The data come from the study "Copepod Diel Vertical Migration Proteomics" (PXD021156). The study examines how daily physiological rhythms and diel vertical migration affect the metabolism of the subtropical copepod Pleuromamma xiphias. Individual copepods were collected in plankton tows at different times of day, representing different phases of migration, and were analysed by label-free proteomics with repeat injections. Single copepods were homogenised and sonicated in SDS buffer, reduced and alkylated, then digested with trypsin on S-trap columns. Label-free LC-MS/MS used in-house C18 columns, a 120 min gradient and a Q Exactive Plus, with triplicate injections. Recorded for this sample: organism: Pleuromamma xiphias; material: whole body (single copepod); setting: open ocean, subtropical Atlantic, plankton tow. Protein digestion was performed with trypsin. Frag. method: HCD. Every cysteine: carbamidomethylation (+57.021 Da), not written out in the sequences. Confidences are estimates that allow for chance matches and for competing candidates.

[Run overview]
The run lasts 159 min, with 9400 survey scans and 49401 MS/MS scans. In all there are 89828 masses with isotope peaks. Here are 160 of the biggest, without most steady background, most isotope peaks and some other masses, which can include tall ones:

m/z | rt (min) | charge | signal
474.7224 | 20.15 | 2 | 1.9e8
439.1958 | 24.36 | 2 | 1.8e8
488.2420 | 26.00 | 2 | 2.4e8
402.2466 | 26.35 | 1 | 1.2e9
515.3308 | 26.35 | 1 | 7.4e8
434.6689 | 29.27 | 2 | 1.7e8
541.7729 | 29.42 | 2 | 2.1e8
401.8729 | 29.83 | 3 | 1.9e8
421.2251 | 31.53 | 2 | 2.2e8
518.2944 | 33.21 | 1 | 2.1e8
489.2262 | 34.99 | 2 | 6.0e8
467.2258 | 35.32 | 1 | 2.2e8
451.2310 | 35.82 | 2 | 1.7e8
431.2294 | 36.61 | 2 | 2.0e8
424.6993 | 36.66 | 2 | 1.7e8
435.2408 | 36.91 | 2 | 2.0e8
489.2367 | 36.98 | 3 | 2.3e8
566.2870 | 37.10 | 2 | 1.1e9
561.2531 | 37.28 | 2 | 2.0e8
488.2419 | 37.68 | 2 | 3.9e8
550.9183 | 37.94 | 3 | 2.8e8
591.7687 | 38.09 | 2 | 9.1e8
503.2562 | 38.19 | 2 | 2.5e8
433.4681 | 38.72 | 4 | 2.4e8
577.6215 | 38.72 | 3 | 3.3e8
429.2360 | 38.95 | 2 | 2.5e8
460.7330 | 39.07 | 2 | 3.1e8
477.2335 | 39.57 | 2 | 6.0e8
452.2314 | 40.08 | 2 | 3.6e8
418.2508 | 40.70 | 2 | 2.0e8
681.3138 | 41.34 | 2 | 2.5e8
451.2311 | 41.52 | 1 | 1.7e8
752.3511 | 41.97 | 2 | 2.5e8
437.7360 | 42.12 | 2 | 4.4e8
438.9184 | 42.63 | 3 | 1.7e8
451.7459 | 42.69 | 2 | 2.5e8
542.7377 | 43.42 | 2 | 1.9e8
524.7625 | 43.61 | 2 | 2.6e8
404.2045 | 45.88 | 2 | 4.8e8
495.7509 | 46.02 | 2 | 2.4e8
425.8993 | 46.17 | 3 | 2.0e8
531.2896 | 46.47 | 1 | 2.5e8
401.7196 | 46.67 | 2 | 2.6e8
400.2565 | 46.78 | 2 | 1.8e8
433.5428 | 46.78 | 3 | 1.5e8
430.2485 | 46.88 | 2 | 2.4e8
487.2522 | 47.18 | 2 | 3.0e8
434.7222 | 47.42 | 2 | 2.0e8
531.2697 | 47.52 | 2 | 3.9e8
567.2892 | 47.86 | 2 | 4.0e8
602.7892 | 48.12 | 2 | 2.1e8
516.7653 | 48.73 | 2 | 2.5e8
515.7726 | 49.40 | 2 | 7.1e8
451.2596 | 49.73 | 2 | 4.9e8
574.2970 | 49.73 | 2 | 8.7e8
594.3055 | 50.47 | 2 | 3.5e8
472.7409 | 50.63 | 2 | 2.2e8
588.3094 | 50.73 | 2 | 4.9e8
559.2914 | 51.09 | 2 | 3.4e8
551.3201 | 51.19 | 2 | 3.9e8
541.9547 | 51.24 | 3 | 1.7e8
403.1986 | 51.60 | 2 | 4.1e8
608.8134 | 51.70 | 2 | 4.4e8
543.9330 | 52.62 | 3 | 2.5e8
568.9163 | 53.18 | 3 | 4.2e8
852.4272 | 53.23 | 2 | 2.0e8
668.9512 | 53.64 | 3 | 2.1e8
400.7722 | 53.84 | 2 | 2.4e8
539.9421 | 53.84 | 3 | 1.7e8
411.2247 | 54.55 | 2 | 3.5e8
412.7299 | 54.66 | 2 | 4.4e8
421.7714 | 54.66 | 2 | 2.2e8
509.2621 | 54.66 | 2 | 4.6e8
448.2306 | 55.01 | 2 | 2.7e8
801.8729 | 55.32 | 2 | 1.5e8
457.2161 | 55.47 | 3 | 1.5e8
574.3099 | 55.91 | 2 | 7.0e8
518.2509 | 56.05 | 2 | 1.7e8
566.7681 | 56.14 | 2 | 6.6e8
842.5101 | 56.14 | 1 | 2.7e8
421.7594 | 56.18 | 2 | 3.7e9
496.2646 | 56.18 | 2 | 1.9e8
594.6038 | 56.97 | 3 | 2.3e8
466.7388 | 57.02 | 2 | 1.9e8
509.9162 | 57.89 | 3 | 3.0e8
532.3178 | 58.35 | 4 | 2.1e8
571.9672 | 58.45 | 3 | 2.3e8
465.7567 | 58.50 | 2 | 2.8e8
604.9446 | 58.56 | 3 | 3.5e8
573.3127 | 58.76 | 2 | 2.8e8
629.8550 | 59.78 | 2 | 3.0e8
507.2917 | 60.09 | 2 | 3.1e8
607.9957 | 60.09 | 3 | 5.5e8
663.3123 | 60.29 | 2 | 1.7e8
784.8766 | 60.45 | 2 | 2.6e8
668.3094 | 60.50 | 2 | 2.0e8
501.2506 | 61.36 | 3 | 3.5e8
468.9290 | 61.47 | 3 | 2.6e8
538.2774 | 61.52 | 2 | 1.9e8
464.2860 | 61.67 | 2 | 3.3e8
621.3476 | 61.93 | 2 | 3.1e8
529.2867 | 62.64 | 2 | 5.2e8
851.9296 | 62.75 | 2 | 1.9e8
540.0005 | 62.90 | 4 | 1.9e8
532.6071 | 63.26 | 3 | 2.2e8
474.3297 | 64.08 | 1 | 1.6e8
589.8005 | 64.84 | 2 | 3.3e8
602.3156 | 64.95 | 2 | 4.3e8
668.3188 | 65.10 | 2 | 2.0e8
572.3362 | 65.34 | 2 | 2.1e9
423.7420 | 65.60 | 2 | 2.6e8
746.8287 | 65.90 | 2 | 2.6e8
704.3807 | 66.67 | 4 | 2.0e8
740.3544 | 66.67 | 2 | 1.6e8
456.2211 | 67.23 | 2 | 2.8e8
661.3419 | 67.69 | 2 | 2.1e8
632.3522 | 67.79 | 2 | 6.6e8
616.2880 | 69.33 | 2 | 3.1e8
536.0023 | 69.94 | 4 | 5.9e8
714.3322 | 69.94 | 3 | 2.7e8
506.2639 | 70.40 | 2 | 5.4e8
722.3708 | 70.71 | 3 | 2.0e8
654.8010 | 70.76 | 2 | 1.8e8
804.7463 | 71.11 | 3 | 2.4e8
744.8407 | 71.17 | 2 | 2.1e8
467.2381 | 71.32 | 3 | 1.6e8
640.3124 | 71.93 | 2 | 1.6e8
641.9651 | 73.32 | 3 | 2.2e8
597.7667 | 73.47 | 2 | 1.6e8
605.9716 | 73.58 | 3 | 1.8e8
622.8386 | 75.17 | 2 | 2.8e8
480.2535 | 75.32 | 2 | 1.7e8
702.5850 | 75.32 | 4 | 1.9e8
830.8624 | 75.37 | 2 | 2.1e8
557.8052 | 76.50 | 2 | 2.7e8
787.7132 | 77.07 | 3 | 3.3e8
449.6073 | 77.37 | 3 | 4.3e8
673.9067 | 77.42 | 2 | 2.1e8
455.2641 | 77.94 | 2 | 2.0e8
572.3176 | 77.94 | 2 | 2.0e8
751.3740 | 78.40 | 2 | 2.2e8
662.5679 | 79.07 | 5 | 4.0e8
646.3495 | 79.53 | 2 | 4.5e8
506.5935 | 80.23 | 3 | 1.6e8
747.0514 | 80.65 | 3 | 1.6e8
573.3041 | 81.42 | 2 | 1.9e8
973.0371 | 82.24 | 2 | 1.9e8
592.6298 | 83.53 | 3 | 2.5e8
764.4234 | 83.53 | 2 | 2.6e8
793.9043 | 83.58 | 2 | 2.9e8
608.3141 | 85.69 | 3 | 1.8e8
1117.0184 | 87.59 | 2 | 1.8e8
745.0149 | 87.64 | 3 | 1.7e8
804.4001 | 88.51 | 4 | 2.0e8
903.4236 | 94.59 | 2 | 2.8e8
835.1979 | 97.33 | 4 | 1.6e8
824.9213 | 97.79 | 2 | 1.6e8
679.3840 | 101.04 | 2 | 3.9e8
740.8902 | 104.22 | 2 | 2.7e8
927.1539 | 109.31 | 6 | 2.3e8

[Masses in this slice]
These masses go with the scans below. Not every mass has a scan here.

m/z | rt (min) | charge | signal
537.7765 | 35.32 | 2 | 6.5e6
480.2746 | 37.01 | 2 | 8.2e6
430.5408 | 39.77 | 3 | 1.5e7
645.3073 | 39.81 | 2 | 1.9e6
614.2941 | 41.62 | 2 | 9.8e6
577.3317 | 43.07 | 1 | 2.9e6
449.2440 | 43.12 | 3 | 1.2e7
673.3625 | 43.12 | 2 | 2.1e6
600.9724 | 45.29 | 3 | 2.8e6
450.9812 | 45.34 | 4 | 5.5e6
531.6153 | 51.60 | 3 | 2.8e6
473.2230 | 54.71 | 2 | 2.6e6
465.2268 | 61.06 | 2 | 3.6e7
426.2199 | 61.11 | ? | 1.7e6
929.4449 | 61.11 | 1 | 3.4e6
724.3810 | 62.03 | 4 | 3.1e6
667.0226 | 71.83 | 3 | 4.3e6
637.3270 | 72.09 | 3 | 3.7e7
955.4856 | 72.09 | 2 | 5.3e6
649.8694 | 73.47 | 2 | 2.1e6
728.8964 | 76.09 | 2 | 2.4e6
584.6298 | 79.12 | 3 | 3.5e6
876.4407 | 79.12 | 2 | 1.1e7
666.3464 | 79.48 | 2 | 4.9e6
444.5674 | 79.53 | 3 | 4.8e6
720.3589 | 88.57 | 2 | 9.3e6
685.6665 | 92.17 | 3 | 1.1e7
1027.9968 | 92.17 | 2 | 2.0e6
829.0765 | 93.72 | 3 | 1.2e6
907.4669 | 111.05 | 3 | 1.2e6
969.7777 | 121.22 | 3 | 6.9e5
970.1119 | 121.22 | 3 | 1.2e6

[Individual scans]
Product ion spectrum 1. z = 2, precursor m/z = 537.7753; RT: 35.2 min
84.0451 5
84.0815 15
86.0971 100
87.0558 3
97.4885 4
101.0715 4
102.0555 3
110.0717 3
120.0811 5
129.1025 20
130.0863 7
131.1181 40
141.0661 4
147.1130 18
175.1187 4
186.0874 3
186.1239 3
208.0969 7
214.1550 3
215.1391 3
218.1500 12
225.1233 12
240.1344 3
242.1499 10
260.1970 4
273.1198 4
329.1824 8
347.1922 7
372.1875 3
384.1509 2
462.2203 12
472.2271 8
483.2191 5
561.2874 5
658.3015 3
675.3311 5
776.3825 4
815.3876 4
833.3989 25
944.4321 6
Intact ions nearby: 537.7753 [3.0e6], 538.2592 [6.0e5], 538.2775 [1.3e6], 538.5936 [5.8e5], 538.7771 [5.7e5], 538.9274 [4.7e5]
Peak identities: {"147.1130": "y1", "218.1500": "y2", "347.1922": "y3", "462.2203": "y4", "561.2874": "y5", "675.3311": "y6", "776.3825": "y7", "833.3989": "y8", "242.1499": "b2", "129.1025": "y1-H2O", "130.0863": "y1-NH3", "329.1824": "y3-H2O", "658.3015": "y6-NH3", "815.3876": "y8-H2O", "944.4321": "y9-NH3", "472.2271": "y9-H2O^2", "225.1233": "b2-NH3", "214.1550": "a2", "186.0874": "int QG", "273.1198": "int GTN", "372.1875": "int GTNV", "84.0451": "immonium E-H2O", "84.0815": "immonium K-NH3", "86.0971": "immonium L/I", "87.0558": "immonium N", "101.0715": "immonium Q", "102.0555": "immonium E"}
Plausible peptides:
#1 LQGTNVDEAK | near certain, 99%

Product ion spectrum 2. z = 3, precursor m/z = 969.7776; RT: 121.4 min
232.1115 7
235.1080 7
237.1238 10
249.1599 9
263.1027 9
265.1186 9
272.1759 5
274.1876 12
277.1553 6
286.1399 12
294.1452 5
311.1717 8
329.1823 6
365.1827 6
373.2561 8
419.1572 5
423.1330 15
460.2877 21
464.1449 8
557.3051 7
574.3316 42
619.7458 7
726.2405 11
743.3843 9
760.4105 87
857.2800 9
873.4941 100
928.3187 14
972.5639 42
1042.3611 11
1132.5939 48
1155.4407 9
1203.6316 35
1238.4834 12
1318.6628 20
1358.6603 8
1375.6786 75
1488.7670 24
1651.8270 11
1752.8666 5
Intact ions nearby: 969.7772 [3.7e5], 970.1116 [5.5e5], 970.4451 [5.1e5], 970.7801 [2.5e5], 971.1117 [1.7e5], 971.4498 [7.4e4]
Peak identities: {"274.1876": "y2", "373.2561": "y3", "460.2877": "y4", "574.3316": "y5", "760.4105": "y6", "873.4941": "y7", "972.5639": "y8", "1132.5939": "y9", "1203.6316": "y10", "1318.6628": "y11", "263.1027": "b2", "423.1330": "b3", "557.3051": "y5-NH3", "743.3843": "y6-NH3", "235.1080": "a2", "237.1238": "int TY-CO", "249.1599": "int YL-CO", "265.1186": "int TY", "277.1553": "int YL"}
Plausible peptides:
#1 FDCADDMAGLTYLNDACVLWNSVVR with an M+2 precursor | near certain, 98%

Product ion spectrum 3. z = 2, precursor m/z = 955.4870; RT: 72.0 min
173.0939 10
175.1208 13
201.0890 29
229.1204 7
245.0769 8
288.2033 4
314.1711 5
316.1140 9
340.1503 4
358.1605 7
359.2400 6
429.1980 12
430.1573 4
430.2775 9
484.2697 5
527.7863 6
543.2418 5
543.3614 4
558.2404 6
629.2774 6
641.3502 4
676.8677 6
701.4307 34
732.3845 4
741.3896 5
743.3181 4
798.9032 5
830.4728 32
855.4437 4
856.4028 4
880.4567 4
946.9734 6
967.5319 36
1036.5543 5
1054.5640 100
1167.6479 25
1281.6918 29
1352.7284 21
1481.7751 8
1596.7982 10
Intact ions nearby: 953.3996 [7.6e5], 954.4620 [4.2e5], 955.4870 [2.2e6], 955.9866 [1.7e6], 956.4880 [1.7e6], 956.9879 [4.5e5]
Peak identities: {"175.1208": "y1", "288.2033": "y2", "359.2400": "y3", "430.2775": "y4", "543.3614": "y5", "701.4307": "y7", "830.4728": "y8", "967.5319": "y9", "484.2697": "y9^2", "1596.7982": "y15", "798.9032": "y15^2", "855.4437": "y16^2", "201.0890": "b2", "314.1711": "b3", "173.0939": "a2", "946.9734": "precursor-NH3^2"}
Plausible peptides:
#1 AELEESNIGHEGTLAALR | near certain, 98%

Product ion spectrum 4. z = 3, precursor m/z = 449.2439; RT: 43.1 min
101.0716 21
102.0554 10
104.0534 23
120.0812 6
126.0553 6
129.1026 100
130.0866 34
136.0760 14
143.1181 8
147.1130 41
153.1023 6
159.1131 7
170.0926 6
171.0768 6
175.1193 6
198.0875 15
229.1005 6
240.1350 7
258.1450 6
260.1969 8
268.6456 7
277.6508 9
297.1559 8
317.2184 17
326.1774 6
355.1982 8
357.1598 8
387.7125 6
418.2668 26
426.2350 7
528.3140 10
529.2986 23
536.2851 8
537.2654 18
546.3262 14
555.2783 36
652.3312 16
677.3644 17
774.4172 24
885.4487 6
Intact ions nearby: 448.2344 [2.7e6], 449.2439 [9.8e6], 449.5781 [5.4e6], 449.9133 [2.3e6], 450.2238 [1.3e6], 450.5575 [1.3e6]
Peak identities: {"147.1130": "y1", "260.1969": "y2", "317.2184": "y3", "159.1131": "y3^2", "418.2668": "y4", "546.3262": "y5", "677.3644": "y6", "774.4172": "y7", "387.7125": "y7^2", "129.1026": "y1-H2O", "130.0866": "y1-NH3", "528.3140": "y5-H2O", "529.2986": "y5-NH3", "885.4487": "y8-H2O", "198.0875": "b2-H2O", "297.1559": "b3-H2O", "426.2350": "b4-NH3", "555.2783": "b5-NH3", "277.6508": "b5-H2O^2", "652.3312": "b6-NH3", "326.1774": "b6-H2O^2", "101.0716": "a1", "229.1005": "int PM", "240.1350": "int KE-H2O", "258.1450": "int KE", "355.1982": "int KEP", "357.1598": "int PMQ", "102.0554": "immonium E", "104.0534": "immonium M"}
Plausible peptides:
#1 QSVKEPMQTGIK | near certain, 99%

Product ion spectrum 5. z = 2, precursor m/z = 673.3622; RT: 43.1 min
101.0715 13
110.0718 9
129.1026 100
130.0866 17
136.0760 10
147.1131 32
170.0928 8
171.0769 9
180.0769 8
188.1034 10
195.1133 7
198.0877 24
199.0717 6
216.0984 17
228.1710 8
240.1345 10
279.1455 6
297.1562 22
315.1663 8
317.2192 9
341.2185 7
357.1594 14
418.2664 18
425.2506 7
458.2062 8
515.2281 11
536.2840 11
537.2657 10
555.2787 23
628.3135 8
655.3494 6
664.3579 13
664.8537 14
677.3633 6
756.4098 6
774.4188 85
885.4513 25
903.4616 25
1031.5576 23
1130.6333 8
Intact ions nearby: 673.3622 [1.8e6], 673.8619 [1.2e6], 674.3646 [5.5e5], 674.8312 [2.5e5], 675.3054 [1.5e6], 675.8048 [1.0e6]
Same neutral mass as scan 4, at another charge and at about the same time. Recurring here: that scan's y1, y3, y4, y6 and y7.
Peak identities: {"147.1131": "y1", "317.2192": "y3", "418.2664": "y4", "677.3633": "y6", "774.4188": "y7", "903.4616": "y8", "1031.5576": "y9", "1130.6333": "y10", "216.0984": "b2", "315.1663": "b3", "129.1026": "y1-H2O", "130.0866": "y1-NH3", "756.4098": "y7-H2O", "885.4513": "y8-H2O", "198.0877": "b2-H2O", "199.0717": "b2-NH3", "297.1562": "b3-H2O", "425.2506": "b4-H2O", "555.2787": "b5-NH3", "101.0715": "a1", "188.1034": "a2", "664.3579": "precursor-H2O^2", "664.8537": "precursor-NH3^2", "228.1710": "int VK", "357.1594": "int PMQ", "458.2062": "int PMQT", "515.2281": "int PMQTG", "628.3135": "int PMQTGI"}
Plausible peptides:
#1 QSVKEPMQTGIK | near certain, 99%

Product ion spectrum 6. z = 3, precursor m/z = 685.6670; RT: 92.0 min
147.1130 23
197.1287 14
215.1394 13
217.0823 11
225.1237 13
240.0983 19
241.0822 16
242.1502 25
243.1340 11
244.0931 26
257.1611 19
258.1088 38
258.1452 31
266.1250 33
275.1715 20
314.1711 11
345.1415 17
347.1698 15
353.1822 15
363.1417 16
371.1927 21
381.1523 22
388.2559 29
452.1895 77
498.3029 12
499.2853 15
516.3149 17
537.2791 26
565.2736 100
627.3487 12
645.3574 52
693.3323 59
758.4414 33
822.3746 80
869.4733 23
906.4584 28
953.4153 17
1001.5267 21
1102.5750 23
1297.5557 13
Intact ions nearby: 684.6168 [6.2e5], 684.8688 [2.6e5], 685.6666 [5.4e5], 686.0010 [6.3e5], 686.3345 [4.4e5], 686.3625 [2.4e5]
Peak identities: nothing assigned
Plausible peptides: no reliable match

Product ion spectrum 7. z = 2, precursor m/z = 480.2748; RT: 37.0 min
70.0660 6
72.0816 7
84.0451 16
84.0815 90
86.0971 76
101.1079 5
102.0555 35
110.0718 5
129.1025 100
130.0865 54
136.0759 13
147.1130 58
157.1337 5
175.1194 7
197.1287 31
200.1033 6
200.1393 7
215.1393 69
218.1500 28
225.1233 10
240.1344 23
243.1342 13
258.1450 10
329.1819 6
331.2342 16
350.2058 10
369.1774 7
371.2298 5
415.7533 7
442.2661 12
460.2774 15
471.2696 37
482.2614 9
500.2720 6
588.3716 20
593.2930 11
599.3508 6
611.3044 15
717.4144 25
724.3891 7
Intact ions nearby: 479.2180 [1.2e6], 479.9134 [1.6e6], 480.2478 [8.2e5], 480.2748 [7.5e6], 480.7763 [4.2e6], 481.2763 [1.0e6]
Peak identities: {"147.1130": "y1", "218.1500": "y2", "331.2342": "y3", "460.2774": "y4", "717.4144": "y7", "415.7533": "y8^2", "243.1342": "b2", "500.2720": "b5", "129.1025": "y1-H2O", "130.0865": "y1-NH3", "200.1393": "y2-H2O", "442.2661": "y4-H2O", "350.2058": "y7-H2O^2", "225.1233": "b2-H2O", "369.1774": "b4-H2O", "482.2614": "b5-H2O", "611.3044": "b6-H2O", "724.3891": "b7-H2O", "102.0555": "a1", "215.1393": "a2", "471.2696": "precursor-H2O^2", "240.1344": "int LSG-H2O", "258.1450": "int LSG", "371.2298": "int LSGL", "84.0451": "immonium E-H2O", "84.0815": "immonium K-NH3", "86.0971": "immonium L/I", "101.1079": "immonium K"}
Plausible peptides:
#1 ELSGLELAK | very likely, 95%

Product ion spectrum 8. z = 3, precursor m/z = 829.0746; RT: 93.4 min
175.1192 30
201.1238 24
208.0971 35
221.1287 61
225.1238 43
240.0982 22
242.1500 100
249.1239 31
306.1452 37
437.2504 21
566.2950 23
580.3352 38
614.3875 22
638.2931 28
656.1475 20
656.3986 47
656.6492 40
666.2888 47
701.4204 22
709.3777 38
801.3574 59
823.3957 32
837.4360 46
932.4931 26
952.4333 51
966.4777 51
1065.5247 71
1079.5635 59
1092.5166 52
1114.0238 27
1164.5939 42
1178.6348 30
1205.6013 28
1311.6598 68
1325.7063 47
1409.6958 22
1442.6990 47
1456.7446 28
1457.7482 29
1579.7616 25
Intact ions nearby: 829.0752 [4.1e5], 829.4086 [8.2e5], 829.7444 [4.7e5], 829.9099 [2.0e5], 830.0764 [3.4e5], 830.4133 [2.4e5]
Peak identities: {"175.1192": "y1", "437.2504": "y3", "566.2950": "y4", "823.3957": "y6", "952.4333": "y7", "1065.5247": "y8", "1164.5939": "y9", "1311.6598": "y10", "1442.6990": "y11", "1579.7616": "y12", "242.1500": "b2", "1114.0238": "y17-NH3^2", "225.1238": "b2-NH3"}
Plausible peptides:
#1 LQQFFNQHMFVLEQEEYVR | near certain, 99%

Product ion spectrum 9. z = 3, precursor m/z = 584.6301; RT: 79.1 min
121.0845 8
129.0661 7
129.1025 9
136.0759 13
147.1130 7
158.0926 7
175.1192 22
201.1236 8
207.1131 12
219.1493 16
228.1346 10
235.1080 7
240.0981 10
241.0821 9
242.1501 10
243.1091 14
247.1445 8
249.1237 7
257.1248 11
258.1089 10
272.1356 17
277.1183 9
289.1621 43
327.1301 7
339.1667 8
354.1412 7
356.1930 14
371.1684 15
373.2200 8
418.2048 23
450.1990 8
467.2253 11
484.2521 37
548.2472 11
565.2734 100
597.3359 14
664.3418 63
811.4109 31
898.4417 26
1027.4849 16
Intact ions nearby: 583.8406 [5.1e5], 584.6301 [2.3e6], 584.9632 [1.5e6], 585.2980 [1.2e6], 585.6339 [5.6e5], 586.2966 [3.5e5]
Peak identities: {"175.1192": "y1", "289.1621": "y2", "418.2048": "y3", "565.2734": "y4", "664.3418": "y5", "811.4109": "y6", "898.4417": "y7", "1027.4849": "y8", "228.1346": "b2", "356.1930": "b3", "484.2521": "b4", "597.3359": "b5", "158.0926": "y1-NH3", "272.1356": "y2-NH3", "548.2472": "y4-NH3", "339.1667": "b3-NH3", "467.2253": "b4-NH3", "207.1131": "int SF-CO", "219.1493": "int FV-CO", "235.1080": "int SF", "240.0981": "int QE-H2O", "242.1501": "int QI", "243.1091": "int NQ", "247.1445": "int FV", "249.1237": "int FE-CO", "257.1248": "int QQ", "258.1089": "int QE", "277.1183": "int FE", "371.1684": "int NQQ"}
Plausible peptides:
#1 INQQIQESFVFENR | near certain, 99%

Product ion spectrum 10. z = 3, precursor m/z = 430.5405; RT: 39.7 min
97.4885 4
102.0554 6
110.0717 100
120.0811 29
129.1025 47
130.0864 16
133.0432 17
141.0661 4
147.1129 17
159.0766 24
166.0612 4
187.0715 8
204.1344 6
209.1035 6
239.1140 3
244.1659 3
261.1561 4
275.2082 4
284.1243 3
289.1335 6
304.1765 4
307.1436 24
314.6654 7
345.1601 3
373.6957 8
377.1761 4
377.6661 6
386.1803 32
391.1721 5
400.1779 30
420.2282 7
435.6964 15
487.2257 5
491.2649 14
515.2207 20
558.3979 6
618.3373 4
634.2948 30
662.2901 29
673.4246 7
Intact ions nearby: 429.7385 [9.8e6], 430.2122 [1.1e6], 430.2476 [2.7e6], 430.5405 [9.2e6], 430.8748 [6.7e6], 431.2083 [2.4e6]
Peak identities: {"147.1129": "y1", "307.1436": "y2", "420.2282": "y3", "491.2649": "y4", "314.6654": "y5^2", "515.2207": "b4", "662.2901": "b5", "400.1779": "b6^2", "435.6964": "b7^2", "129.1025": "y1-H2O", "130.0864": "y1-NH3", "289.1335": "y2-H2O", "391.1721": "b6-H2O^2", "102.0554": "a1", "487.2257": "a4", "634.2948": "a5", "209.1035": "int HA", "345.1601": "int ALC", "386.1803": "int RDN", "110.0717": "immonium H", "120.0811": "immonium F", "133.0432": "immonium C(cam)"}
Plausible peptides:
#1 ERDNFHALCK | near certain, 99%

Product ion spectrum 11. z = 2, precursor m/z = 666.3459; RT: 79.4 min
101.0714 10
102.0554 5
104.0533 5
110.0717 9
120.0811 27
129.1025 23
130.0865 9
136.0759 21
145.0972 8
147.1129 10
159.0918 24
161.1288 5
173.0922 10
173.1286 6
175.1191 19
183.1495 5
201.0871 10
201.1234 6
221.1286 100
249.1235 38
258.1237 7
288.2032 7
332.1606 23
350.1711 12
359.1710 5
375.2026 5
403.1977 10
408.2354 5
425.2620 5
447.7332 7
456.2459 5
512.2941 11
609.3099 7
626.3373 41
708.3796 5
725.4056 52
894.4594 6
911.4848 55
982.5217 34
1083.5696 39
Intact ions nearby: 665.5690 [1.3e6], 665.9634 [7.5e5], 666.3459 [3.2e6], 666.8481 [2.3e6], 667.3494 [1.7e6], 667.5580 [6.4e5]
Peak identities: {"175.1191": "y1", "288.2032": "y2", "425.2620": "y3", "512.2941": "y4", "626.3373": "y5", "725.4056": "y6", "911.4848": "y7", "456.2459": "y7^2", "982.5217": "y8", "1083.5696": "y9", "249.1235": "b2", "350.1711": "b3", "408.2354": "y3-NH3", "609.3099": "y5-NH3", "708.3796": "y6-NH3", "894.4594": "y7-NH3", "447.7332": "y7-NH3^2", "332.1606": "b3-H2O", "403.1977": "b4-H2O", "221.1286": "a2", "145.0972": "int TA-CO", "173.0922": "int TA", "258.1237": "int AW", "359.1710": "int TAW", "110.0717": "immonium H", "120.0811": "immonium F", "159.0918": "immonium W"}
Plausible peptides:
#1 TFTAWVNSHLR | near certain, 99%

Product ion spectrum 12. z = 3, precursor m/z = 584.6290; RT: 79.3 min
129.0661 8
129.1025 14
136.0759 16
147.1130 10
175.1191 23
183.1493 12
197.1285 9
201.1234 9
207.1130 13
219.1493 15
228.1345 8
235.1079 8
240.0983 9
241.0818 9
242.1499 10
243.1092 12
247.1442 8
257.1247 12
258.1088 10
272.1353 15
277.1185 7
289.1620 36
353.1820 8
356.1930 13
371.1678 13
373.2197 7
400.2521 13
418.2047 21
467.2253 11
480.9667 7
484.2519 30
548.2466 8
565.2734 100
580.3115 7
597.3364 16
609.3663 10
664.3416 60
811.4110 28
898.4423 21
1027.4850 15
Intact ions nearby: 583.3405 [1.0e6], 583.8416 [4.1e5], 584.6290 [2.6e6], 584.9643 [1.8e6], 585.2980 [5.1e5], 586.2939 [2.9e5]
The same precursor as scan 9 and at about the same time. The peaks in common include scan 9's y1, y2, y3, y4, y5, y6, y7 and y8.
Peak identities: {"175.1191": "y1", "289.1620": "y2", "418.2047": "y3", "565.2734": "y4", "664.3416": "y5", "811.4110": "y6", "898.4423": "y7", "1027.4850": "y8", "228.1345": "b2", "356.1930": "b3", "484.2519": "b4", "597.3364": "b5", "272.1353": "y2-NH3", "548.2466": "y4-NH3", "467.2253": "b4-NH3", "580.3115": "b5-NH3", "207.1130": "int SF-CO", "219.1493": "int FV-CO", "235.1079": "int SF", "240.0983": "int QE-H2O", "242.1499": "int QI", "243.1092": "int NQ", "247.1442": "int FV", "257.1247": "int QQ", "258.1088": "int QE", "277.1185": "int FE", "371.1678": "int NQQ"}
Plausible peptides:
#1 INQQIQESFVFENR | near certain, 99%

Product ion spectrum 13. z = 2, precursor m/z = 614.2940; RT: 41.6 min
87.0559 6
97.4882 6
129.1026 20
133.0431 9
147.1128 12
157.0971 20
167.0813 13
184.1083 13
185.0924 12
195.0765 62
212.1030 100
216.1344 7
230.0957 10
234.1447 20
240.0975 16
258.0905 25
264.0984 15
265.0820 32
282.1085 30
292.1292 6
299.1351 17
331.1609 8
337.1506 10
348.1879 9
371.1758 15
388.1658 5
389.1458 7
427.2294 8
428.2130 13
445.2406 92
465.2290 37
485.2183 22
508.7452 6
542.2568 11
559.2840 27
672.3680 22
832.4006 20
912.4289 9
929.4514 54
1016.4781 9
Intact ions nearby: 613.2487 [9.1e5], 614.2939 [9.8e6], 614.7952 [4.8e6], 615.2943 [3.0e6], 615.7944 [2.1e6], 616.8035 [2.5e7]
Peak identities: {"147.1128": "y1", "234.1447": "y2", "348.1879": "y3", "445.2406": "y4", "559.2840": "y5", "672.3680": "y6", "832.4006": "y7", "929.4514": "y8", "465.2290": "y8^2", "1016.4781": "y9", "508.7452": "y9^2", "212.1030": "b2", "299.1351": "b3", "129.1026": "y1-H2O", "216.1344": "y2-H2O", "331.1609": "y3-NH3", "427.2294": "y4-H2O", "428.2130": "y4-NH3", "542.2568": "y5-NH3", "912.4289": "y8-NH3", "195.0765": "b2-NH3", "282.1085": "b3-NH3", "87.0559": "a1", "184.1083": "a2", "157.0971": "int PS-CO", "167.0813": "int PS-H2O", "185.0924": "int PS", "230.0957": "int PC-CO", "258.0905": "int PC", "371.1758": "int PCL", "388.1658": "int CLN", "485.2183": "int PCLN", "133.0431": "immonium C(cam)"}
Plausible peptides:
#1 NPSPCLNPNSK | near certain, 99%

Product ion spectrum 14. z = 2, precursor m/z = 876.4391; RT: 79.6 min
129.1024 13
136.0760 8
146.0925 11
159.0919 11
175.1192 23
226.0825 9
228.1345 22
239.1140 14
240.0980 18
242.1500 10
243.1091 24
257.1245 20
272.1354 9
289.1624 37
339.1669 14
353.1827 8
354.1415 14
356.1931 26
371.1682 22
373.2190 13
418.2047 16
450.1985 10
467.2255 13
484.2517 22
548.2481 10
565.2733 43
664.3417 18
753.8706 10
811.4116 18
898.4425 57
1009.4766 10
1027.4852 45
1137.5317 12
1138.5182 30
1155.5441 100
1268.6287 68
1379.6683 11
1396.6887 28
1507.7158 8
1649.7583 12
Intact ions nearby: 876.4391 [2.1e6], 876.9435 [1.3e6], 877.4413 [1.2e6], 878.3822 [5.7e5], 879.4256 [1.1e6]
Same neutral mass as scan 12, at another charge and at about the same time. Shared peaks include scan 12's y1, y2, y3, y4, y5, y6, y7 and y8.
Peak identities: {"175.1192": "y1", "289.1624": "y2", "418.2047": "y3", "565.2733": "y4", "664.3417": "y5", "811.4116": "y6", "898.4425": "y7", "1027.4852": "y8", "1155.5441": "y9", "1268.6287": "y10", "1396.6887": "y11", "228.1345": "b2", "356.1931": "b3", "484.2517": "b4", "272.1354": "y2-NH3", "548.2481": "y4-NH3", "1009.4766": "y8-H2O", "1137.5317": "y9-H2O", "1138.5182": "y9-NH3", "1379.6683": "y11-NH3", "1507.7158": "y12-NH3", "753.8706": "y12-H2O^2", "339.1669": "b3-NH3", "467.2255": "b4-NH3", "242.1500": "int QI", "243.1091": "int NQ", "257.1245": "int QQ", "371.1682": "int NQQ"}
Plausible peptides:
#1 INQQIQESFVFENR | near certain, 99%

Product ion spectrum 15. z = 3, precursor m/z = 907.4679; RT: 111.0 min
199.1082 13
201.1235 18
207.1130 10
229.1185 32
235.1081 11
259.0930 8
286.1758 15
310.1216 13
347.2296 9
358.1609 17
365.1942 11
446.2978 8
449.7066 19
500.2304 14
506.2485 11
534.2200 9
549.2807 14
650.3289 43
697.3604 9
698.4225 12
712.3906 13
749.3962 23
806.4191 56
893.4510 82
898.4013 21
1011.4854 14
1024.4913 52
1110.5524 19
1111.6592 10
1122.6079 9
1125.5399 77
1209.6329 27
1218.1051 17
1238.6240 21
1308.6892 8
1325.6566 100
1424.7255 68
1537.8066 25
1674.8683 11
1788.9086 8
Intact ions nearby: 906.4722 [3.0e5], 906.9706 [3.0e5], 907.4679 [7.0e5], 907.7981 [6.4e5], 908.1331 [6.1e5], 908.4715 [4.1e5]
Peak identities: {"549.2807": "y4", "650.3289": "y5", "749.3962": "y6", "806.4191": "y7", "893.4510": "y8", "1024.4913": "y9", "1125.5399": "y10", "1238.6240": "y11", "1325.6566": "y12", "1424.7255": "y13", "1537.8066": "y14", "1674.8683": "y15", "1788.9086": "y16", "1218.1051": "y22^2", "286.1758": "b3", "1110.5524": "y20-NH3^2", "199.1082": "int TP", "201.1235": "int SL", "229.1185": "int DL", "365.1942": "int LNH", "534.2200": "int PTYGD"}
Plausible peptides:
#1 LATPTYGDLNHLVSLTMSGVTTCLR | near certain, 99%

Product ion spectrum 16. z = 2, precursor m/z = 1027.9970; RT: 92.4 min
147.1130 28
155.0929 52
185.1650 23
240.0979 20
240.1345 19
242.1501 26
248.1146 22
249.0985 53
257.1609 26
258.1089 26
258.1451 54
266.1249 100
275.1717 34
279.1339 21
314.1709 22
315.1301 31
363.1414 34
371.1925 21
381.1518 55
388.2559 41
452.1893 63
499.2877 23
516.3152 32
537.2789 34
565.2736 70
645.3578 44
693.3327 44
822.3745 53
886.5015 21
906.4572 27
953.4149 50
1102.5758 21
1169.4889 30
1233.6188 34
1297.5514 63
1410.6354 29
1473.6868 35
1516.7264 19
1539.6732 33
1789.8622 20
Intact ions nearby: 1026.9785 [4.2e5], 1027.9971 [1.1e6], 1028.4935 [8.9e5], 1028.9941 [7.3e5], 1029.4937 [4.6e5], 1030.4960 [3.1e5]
Peak identities: nothing assigned
Plausible peptides: unidentified

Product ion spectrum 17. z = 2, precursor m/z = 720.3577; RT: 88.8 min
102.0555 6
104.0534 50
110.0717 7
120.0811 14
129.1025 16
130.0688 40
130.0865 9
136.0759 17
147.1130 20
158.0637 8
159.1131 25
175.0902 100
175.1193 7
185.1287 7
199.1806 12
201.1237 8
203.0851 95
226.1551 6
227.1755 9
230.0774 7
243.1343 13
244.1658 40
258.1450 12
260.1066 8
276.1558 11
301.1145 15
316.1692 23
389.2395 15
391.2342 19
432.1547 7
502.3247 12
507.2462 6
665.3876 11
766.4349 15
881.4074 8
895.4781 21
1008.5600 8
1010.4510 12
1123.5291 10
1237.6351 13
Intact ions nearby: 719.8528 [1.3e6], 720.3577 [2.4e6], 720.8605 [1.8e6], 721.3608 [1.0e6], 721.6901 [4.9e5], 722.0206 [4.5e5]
Peak identities: {"147.1130": "y1", "276.1558": "y2", "389.2395": "y3", "502.3247": "y4", "665.3876": "y5", "766.4349": "y6", "895.4781": "y7", "1008.5600": "y8", "1237.6351": "y11", "203.0851": "b2", "260.1066": "b3", "432.1547": "b5", "129.1025": "y1-H2O", "130.0865": "y1-NH3", "258.1450": "y2-H2O", "175.0902": "a2", "199.1806": "int LL-CO", "227.1755": "int LL", "230.0774": "int GGD", "243.1343": "int IE", "301.1145": "int AGGD", "507.2462": "int IETY", "102.0555": "immonium E", "104.0534": "immonium M", "136.0759": "immonium Y"}
Plausible peptides:
#1 MAGGDIETYLLEK | near certain, 99%

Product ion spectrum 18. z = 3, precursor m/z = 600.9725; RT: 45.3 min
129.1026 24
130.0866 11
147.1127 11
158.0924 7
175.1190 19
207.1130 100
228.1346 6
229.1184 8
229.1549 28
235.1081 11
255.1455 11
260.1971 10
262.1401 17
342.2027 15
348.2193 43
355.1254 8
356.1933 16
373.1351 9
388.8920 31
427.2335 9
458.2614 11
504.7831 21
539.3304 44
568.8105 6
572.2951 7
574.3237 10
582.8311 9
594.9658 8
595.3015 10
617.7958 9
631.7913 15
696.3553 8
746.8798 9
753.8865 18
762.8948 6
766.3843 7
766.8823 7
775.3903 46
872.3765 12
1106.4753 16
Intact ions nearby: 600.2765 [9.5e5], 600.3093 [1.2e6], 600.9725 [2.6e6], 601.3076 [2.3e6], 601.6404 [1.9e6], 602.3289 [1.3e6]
Peak identities: {"175.1190": "y1", "539.3304": "y5", "348.2193": "y6^2", "504.7831": "y9^2", "582.8311": "y10^2", "235.1081": "b2", "1106.4753": "b10", "631.7913": "b11^2", "158.0924": "y1-NH3", "255.1455": "y2-NH3", "574.3237": "y10-NH3^2", "696.3553": "y12-NH3^2", "746.8798": "y13-NH3^2", "775.3903": "y14-NH3^2", "207.1130": "a2", "594.9658": "precursor-H2O^3", "595.3015": "precursor-NH3^3"}
Plausible peptides:
#1 SFGTEDRPTDRPVAPR | very likely, 90%

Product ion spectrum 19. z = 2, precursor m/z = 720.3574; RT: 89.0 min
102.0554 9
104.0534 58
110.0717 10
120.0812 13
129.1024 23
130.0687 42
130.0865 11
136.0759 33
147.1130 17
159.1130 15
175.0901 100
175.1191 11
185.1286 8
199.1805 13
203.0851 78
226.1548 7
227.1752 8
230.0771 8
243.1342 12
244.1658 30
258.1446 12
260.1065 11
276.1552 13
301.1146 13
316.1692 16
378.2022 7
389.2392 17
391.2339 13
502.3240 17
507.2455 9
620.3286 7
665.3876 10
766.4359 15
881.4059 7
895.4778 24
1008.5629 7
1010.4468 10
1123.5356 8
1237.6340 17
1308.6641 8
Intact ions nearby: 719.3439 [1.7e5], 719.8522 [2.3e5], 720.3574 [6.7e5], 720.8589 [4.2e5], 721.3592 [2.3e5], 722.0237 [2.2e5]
The same precursor as scan 17 and at about the same time. Shared peaks include that scan's y2, y3, y4, y5, y6, y7, y8 and y11.
Peak identities: {"147.1130": "y1", "276.1552": "y2", "389.2392": "y3", "502.3240": "y4", "665.3876": "y5", "766.4359": "y6", "895.4778": "y7", "1008.5629": "y8", "1237.6340": "y11", "1308.6641": "y12", "203.0851": "b2", "260.1065": "b3", "129.1024": "y1-H2O", "130.0865": "y1-NH3", "258.1446": "y2-H2O", "175.0901": "a2", "199.1805": "int LL-CO", "227.1752": "int LL", "230.0771": "int GGD", "243.1342": "int IE", "301.1146": "int AGGD", "378.2022": "int TYL", "507.2455": "int IETY", "102.0554": "immonium E", "104.0534": "immonium M", "136.0759": "immonium Y"}
Plausible peptides:
#1 MAGGDIETYLLEK | near certain, 99%

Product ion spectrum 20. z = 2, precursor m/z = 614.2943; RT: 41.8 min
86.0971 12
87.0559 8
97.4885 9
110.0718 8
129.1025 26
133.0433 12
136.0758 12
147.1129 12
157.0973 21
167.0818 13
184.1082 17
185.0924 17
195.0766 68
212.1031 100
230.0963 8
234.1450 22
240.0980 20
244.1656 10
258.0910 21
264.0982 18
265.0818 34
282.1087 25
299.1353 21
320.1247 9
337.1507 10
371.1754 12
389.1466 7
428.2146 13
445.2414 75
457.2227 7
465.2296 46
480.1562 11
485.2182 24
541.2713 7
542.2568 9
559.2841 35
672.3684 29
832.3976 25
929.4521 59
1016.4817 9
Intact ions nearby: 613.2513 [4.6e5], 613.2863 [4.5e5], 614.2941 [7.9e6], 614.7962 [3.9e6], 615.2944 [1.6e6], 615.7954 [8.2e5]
Same precursor as scan 13 and at about the same time. Shared peaks include scan 13's y2, y4, y5, y6, y7, y8, y8^2 and y9.
Peak identities: {"147.1129": "y1", "234.1450": "y2", "445.2414": "y4", "559.2841": "y5", "672.3684": "y6", "832.3976": "y7", "929.4521": "y8", "465.2296": "y8^2", "1016.4817": "y9", "212.1031": "b2", "299.1353": "b3", "129.1025": "y1-H2O", "428.2146": "y4-NH3", "541.2713": "y5-H2O", "542.2568": "y5-NH3", "195.0766": "b2-NH3", "282.1087": "b3-NH3", "87.0559": "a1", "184.1082": "a2", "157.0973": "int PS-CO", "167.0818": "int PS-H2O", "185.0924": "int PS", "230.0963": "int PC-CO", "258.0910": "int PC", "371.1754": "int PCL", "485.2182": "int PCLN", "86.0971": "immonium L/I", "133.0433": "immonium C(cam)"}
Plausible peptides:
#1 NPSPCLNPNSK | near certain, 99%

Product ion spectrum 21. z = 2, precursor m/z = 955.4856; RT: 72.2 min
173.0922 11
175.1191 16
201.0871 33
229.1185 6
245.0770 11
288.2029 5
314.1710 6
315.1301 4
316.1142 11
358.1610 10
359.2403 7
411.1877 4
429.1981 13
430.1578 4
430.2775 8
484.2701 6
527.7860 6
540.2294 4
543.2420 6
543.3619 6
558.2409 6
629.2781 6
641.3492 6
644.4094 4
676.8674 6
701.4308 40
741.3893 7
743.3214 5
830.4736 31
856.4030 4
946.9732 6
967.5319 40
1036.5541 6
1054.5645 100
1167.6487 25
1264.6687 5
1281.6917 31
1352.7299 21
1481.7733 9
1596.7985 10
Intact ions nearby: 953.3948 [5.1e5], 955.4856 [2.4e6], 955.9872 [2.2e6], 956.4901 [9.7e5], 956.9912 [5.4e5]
The same precursor as scan 3 and at about the same time. Recurring here: that scan's y3, y4, y5, y7, y8, y9, y9^2 and y15.
Peak identities: {"175.1191": "y1", "288.2029": "y2", "359.2403": "y3", "430.2775": "y4", "543.3619": "y5", "644.4094": "y6", "701.4308": "y7", "830.4736": "y8", "967.5319": "y9", "484.2701": "y9^2", "1596.7985": "y15", "201.0871": "b2", "314.1710": "b3", "173.0922": "a2", "946.9732": "precursor-NH3^2"}
Plausible peptides:
#1 AELEESNIGHEGTLAALR | near certain, 98%

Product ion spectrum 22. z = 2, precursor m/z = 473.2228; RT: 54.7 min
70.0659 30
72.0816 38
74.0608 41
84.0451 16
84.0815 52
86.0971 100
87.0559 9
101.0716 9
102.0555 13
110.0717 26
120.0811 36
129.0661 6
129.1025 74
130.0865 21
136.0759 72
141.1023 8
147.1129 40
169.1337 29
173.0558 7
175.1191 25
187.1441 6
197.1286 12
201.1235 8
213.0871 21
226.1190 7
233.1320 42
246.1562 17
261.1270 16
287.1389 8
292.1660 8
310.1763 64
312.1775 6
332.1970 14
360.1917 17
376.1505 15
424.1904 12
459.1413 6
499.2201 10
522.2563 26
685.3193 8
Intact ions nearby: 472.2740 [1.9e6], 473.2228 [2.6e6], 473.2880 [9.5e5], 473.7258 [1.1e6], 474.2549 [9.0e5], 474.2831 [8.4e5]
Peak identities: {"147.1129": "y1", "310.1763": "y2", "522.2563": "y4", "685.3193": "y5", "261.1270": "b2", "424.1904": "b3", "129.1025": "y1-H2O", "130.0865": "y1-NH3", "292.1660": "y2-H2O", "197.1286": "b2-CH4SO", "360.1917": "b3-CH4SO", "233.1320": "a2", "213.0871": "int PD", "376.1505": "int YPD", "70.0659": "immonium P", "84.0815": "immonium K-NH3", "86.0971": "immonium L/I", "136.0759": "immonium Y"}
Plausible peptides:
#1 M(ox)LYPDYK | very likely, 95%

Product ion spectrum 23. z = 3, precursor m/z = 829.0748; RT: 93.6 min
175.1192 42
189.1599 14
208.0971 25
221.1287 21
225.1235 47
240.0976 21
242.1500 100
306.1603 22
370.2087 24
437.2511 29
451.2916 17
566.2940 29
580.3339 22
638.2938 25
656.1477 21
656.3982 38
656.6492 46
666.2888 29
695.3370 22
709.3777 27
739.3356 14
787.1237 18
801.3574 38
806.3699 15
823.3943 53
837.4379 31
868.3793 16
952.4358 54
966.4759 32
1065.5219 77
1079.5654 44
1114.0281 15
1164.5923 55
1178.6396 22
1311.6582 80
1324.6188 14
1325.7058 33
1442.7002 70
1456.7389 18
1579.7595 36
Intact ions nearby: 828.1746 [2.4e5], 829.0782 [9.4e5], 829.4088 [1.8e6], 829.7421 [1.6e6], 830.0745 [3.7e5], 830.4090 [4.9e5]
The same precursor as scan 8 and at about the same time. The peaks in common include scan 8's y4, y6, y7, y8, y9, y10, y11 and y12.
Peak identities: {"175.1192": "y1", "437.2511": "y3", "566.2940": "y4", "695.3370": "y5", "823.3943": "y6", "952.4358": "y7", "1065.5219": "y8", "1164.5923": "y9", "1311.6582": "y10", "1442.7002": "y11", "1579.7595": "y12", "242.1500": "b2", "370.2087": "b3", "806.3699": "y6-NH3", "1114.0281": "y17-NH3^2", "225.1235": "b2-NH3"}
Plausible peptides:
#1 LQQFFNQHMFVLEQEEYVR | near certain, 99%

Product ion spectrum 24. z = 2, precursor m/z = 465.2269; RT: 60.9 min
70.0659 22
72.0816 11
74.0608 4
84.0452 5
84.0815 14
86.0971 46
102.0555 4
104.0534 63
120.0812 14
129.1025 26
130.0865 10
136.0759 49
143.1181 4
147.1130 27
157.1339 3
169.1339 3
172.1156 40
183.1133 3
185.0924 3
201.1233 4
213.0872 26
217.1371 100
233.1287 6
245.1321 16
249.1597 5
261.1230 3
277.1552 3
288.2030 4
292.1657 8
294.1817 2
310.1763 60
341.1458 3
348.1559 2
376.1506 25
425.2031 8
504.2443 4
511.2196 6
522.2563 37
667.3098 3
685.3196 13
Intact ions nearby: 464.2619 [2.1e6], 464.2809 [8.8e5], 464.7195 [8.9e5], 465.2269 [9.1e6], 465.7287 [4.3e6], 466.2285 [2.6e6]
Compared with scan 22, the neutral mass is about 15.99 Da lighter. Shared peaks include scan 22's y1, y2, y4 and y5. Shifted by that mass: that scan's b2 to 245.1321.
Peak identities: {"147.1130": "y1", "310.1763": "y2", "425.2031": "y3", "522.2563": "y4", "685.3196": "y5", "245.1321": "b2", "129.1025": "y1-H2O", "130.0865": "y1-NH3", "292.1657": "y2-H2O", "504.2443": "y4-H2O", "667.3098": "y5-H2O", "217.1371": "a2", "185.0924": "int PD-CO", "213.0872": "int PD", "233.1287": "int YP-CO", "249.1597": "int LY-CO", "261.1230": "int YP", "277.1552": "int LY", "376.1506": "int YPD", "70.0659": "immonium P", "84.0815": "immonium K-NH3", "86.0971": "immonium L/I", "104.0534": "immonium M", "136.0759": "immonium Y"}
Plausible peptides:
#1 MLYPDYK | near certain, 99%

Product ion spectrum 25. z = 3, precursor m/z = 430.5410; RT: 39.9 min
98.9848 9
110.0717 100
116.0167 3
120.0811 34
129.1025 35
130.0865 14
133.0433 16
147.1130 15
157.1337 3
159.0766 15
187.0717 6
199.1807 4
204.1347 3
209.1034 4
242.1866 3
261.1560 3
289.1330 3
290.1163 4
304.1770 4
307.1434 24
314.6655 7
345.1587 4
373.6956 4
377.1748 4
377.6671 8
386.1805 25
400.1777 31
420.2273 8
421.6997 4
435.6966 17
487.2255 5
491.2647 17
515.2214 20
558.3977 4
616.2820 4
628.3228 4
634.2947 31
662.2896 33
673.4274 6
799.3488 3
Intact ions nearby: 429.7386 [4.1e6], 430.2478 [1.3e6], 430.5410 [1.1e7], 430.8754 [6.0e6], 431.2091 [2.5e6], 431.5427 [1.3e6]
Same precursor as scan 10 and at about the same time. Recurring here: scan 10's b5, b6^2, b7^2, y1, y2, y3, y4 and y5^2.
Peak identities: {"147.1130": "y1", "307.1434": "y2", "420.2273": "y3", "491.2647": "y4", "628.3228": "y5", "314.6655": "y5^2", "515.2214": "b4", "662.2896": "b5", "799.3488": "b6", "400.1777": "b6^2", "435.6966": "b7^2", "129.1025": "y1-H2O", "130.0865": "y1-NH3", "289.1330": "y2-H2O", "290.1163": "y2-NH3", "487.2255": "a4", "634.2947": "a5", "209.1034": "int HA", "345.1587": "int ALC", "386.1805": "int RDN", "110.0717": "immonium H", "120.0811": "immonium F", "133.0433": "immonium C(cam)"}
Plausible peptides:
#1 ERDNFHALCK | near certain, 99%

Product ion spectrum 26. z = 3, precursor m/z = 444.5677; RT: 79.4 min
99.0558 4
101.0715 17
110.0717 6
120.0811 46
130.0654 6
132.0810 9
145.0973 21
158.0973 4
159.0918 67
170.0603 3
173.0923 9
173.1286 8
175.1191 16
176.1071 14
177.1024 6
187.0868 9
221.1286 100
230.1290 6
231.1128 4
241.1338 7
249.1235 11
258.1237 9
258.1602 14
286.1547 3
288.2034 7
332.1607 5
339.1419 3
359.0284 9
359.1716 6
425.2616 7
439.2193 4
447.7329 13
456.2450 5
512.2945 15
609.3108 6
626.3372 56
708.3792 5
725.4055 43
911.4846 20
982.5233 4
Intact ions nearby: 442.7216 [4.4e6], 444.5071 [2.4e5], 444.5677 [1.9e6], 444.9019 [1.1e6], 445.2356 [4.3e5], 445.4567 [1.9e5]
Same neutral mass as scan 11, in a different charge state and at about the same time. Shared peaks include that scan's y2, y3, y4, y5, y6, y7, y7^2 and y8.
Peak identities: {"175.1191": "y1", "288.2034": "y2", "425.2616": "y3", "512.2945": "y4", "626.3372": "y5", "725.4055": "y6", "911.4846": "y7", "456.2450": "y7^2", "982.5233": "y8", "249.1235": "b2", "609.3108": "y5-NH3", "708.3792": "y6-NH3", "447.7329": "y7-NH3^2", "231.1128": "b2-H2O", "332.1607": "b3-H2O", "221.1286": "a2", "145.0973": "int TA-CO", "173.0923": "int TA", "230.1290": "int AW-CO", "258.1237": "int AW", "258.1602": "int WV-CO", "286.1547": "int WV", "339.1419": "int NSH", "359.1716": "int TAW", "110.0717": "immonium H", "120.0811": "immonium F", "159.0918": "immonium W"}
Plausible peptides:
#1 TFTAWVNSHLR | near certain, 99%

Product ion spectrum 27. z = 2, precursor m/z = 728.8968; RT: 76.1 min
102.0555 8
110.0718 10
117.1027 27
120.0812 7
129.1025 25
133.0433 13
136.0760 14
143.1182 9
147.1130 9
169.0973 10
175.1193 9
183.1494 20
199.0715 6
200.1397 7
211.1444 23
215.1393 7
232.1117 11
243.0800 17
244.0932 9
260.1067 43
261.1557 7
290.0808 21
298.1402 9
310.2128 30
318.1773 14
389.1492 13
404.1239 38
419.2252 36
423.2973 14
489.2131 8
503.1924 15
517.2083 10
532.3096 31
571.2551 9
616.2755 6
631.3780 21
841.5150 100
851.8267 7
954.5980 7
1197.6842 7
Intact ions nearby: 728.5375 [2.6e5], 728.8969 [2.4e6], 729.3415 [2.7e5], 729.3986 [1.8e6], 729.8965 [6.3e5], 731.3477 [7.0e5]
Peak identities: {"147.1130": "y1", "261.1557": "y2", "318.1773": "y3", "419.2252": "y4", "532.3096": "y5", "631.3780": "y6", "841.5150": "y8", "954.5980": "y9", "1197.6842": "y11", "260.1067": "b2", "389.1492": "b3", "503.1924": "b4", "616.2755": "b5", "129.1025": "y1-H2O", "232.1117": "a2", "183.1494": "int IP-CO", "211.1444": "int IP", "215.1393": "int LT", "244.0932": "int EN", "290.0808": "int CE", "310.2128": "int PIV", "404.1239": "int CEN", "423.2973": "int IPIV", "517.2083": "int CENI", "102.0555": "immonium E", "133.0433": "immonium C(cam)"}
Plausible peptides:
#1 VCENIPIVLTGNK | near certain, 99%

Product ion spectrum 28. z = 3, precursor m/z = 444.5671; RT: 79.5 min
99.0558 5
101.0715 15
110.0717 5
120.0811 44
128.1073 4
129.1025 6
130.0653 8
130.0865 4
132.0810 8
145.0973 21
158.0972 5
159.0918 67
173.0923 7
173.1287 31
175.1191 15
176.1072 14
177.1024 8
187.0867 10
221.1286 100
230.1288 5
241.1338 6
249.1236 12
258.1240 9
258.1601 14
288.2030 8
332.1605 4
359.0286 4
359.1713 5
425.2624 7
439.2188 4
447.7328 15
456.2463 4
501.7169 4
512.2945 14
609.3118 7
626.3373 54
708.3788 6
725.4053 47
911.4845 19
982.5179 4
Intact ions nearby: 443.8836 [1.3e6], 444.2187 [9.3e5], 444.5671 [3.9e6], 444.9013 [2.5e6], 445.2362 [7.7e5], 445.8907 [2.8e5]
Same precursor as scan 26 and at about the same time. Recurring here: scan 26's y2, y3, y4, y5, y6, y7, y7^2 and y8.
Peak identities: {"175.1191": "y1", "288.2030": "y2", "425.2624": "y3", "512.2945": "y4", "626.3373": "y5", "725.4053": "y6", "911.4845": "y7", "456.2463": "y7^2", "982.5179": "y8", "249.1236": "b2", "609.3118": "y5-NH3", "708.3788": "y6-NH3", "447.7328": "y7-NH3^2", "332.1605": "b3-H2O", "221.1286": "a2", "145.0973": "int TA-CO", "173.0923": "int TA", "230.1288": "int AW-CO", "258.1240": "int AW", "359.1713": "int TAW", "110.0717": "immonium H", "120.0811": "immonium F", "159.0918": "immonium W"}
Plausible peptides:
#1 TFTAWVNSHLR | near certain, 99%

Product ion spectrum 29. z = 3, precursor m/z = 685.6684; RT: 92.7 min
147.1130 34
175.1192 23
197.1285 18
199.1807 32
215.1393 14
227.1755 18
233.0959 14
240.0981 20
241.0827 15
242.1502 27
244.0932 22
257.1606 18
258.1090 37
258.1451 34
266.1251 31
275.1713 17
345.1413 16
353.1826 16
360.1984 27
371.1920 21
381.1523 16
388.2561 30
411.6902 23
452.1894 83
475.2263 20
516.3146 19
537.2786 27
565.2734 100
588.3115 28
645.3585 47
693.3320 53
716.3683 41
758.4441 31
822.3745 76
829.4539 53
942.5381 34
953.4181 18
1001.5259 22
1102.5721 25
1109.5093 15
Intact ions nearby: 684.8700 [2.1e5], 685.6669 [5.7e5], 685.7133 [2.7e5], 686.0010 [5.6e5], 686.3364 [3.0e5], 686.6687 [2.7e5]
Peak identities: nothing assigned
Plausible peptides: none found

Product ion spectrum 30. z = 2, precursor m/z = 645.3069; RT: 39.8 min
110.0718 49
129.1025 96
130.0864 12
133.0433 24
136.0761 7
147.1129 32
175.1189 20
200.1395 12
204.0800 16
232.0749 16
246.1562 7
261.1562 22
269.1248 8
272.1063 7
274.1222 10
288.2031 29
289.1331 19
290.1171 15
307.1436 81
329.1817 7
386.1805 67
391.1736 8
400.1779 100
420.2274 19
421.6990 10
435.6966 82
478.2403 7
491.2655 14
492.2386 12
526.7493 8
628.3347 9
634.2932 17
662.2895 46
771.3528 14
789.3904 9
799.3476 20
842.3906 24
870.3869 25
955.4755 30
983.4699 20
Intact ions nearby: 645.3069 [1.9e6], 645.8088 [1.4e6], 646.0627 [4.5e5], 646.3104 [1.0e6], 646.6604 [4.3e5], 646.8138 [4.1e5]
The same neutral mass as scan 10, in a different charge state and at about the same time. The peaks in common include that scan's b5, b6^2, b7^2, y1, y2, y3 and y4.
Peak identities: {"147.1129": "y1", "307.1436": "y2", "420.2274": "y3", "491.2655": "y4", "662.2895": "b5", "799.3476": "b6", "400.1779": "b6^2", "870.3869": "b7", "435.6966": "b7^2", "983.4699": "b8", "492.2386": "b8^2", "129.1025": "y1-H2O", "130.0864": "y1-NH3", "289.1331": "y2-H2O", "290.1171": "y2-NH3", "269.1248": "b2-NH3", "391.1736": "b6-H2O^2", "634.2932": "a5", "771.3528": "a6", "842.3906": "a7", "955.4755": "a8", "274.1222": "int LC", "386.1805": "int RDN", "110.0718": "immonium H", "133.0433": "immonium C(cam)"}
Plausible peptides:
#1 ERDNFHALCK | near certain, 99%

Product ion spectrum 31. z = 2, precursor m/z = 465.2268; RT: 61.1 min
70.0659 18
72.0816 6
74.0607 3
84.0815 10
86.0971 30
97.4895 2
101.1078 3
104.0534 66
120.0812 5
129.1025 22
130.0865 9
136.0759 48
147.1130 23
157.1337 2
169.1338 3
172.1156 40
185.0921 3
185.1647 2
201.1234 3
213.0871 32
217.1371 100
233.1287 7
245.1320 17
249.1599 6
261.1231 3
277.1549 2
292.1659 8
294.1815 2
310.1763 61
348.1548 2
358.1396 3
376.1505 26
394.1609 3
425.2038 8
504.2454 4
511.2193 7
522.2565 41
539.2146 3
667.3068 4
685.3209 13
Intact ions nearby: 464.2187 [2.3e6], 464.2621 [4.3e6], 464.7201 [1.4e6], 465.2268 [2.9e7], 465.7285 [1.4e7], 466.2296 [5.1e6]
The same precursor as scan 24 and at about the same time. The peaks in common include scan 24's b2, y1, y2, y3, y4 and y5.
Peak identities: {"147.1130": "y1", "310.1763": "y2", "425.2038": "y3", "522.2565": "y4", "685.3209": "y5", "245.1320": "b2", "129.1025": "y1-H2O", "130.0865": "y1-NH3", "292.1659": "y2-H2O", "504.2454": "y4-H2O", "667.3068": "y5-H2O", "217.1371": "a2", "185.0921": "int PD-CO", "213.0871": "int PD", "233.1287": "int YP-CO", "249.1599": "int LY-CO", "261.1231": "int YP", "277.1549": "int LY", "376.1505": "int YPD", "539.2146": "int YPDY", "70.0659": "immonium P", "84.0815": "immonium K-NH3", "86.0971": "immonium L/I", "101.1078": "immonium K", "104.0534": "immonium M", "136.0759": "immonium Y"}
Plausible peptides:
#1 MLYPDYK | near certain, 99%

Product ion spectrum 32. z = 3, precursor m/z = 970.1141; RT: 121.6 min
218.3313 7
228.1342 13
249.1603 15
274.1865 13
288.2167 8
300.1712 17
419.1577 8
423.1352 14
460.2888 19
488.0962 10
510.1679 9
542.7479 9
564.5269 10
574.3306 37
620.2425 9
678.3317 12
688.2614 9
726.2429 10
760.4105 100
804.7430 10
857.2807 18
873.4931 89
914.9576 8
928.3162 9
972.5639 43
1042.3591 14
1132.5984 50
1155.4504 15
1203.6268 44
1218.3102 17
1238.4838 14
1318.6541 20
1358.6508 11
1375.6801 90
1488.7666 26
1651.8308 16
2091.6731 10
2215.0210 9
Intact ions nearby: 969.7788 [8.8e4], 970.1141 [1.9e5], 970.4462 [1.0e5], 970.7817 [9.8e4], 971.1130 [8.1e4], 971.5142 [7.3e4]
Peak identities: {"274.1865": "y2", "460.2888": "y4", "574.3306": "y5", "760.4105": "y6", "873.4931": "y7", "972.5639": "y8", "1132.5984": "y9", "1203.6268": "y10", "1318.6541": "y11", "423.1352": "b3", "228.1342": "int LN", "300.1712": "int LW"}
Plausible peptides:
#1 FDCADDMAGLTYLNDACVLWNSVVR with an M+3 precursor | very likely, 90%

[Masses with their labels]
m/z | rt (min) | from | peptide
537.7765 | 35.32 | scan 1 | LQGTNVDEAK
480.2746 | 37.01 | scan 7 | ELSGLELAK
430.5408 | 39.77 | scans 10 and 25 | ERDNFHALCK
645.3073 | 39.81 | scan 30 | ERDNFHALCK
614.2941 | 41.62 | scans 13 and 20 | NPSPCLNPNSK
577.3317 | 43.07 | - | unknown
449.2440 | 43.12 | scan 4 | QSVKEPMQTGIK
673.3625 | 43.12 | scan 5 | QSVKEPMQTGIK
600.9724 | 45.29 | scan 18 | SFGTEDRPTDRPVAPR
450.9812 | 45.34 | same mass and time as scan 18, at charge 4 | SFGTEDRPTDRPVAPR
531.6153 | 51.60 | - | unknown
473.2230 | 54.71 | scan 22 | M(ox)LYPDYK
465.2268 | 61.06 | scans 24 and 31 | MLYPDYK
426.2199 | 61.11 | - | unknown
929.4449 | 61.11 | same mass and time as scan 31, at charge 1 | MLYPDYK
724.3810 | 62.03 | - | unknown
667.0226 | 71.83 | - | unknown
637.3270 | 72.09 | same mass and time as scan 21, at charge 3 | AELEESNIGHEGTLAALR
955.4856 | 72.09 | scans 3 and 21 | AELEESNIGHEGTLAALR
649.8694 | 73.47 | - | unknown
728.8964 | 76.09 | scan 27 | VCENIPIVLTGNK
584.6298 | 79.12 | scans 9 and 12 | INQQIQESFVFENR
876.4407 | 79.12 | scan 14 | INQQIQESFVFENR
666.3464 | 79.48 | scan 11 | TFTAWVNSHLR
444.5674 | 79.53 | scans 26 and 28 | TFTAWVNSHLR
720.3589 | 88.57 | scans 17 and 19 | MAGGDIETYLLEK
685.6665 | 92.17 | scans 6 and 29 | unknown
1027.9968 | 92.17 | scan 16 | unknown
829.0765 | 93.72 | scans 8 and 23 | LQQFFNQHMFVLEQEEYVR
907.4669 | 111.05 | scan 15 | LATPTYGDLNHLVSLTMSGVTTCLR
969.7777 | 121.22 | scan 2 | FDCADDMAGLTYLNDACVLWNSVVR with an M+2 precursor
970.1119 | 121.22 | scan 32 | FDCADDMAGLTYLNDACVLWNSVVR with an M+3 precursor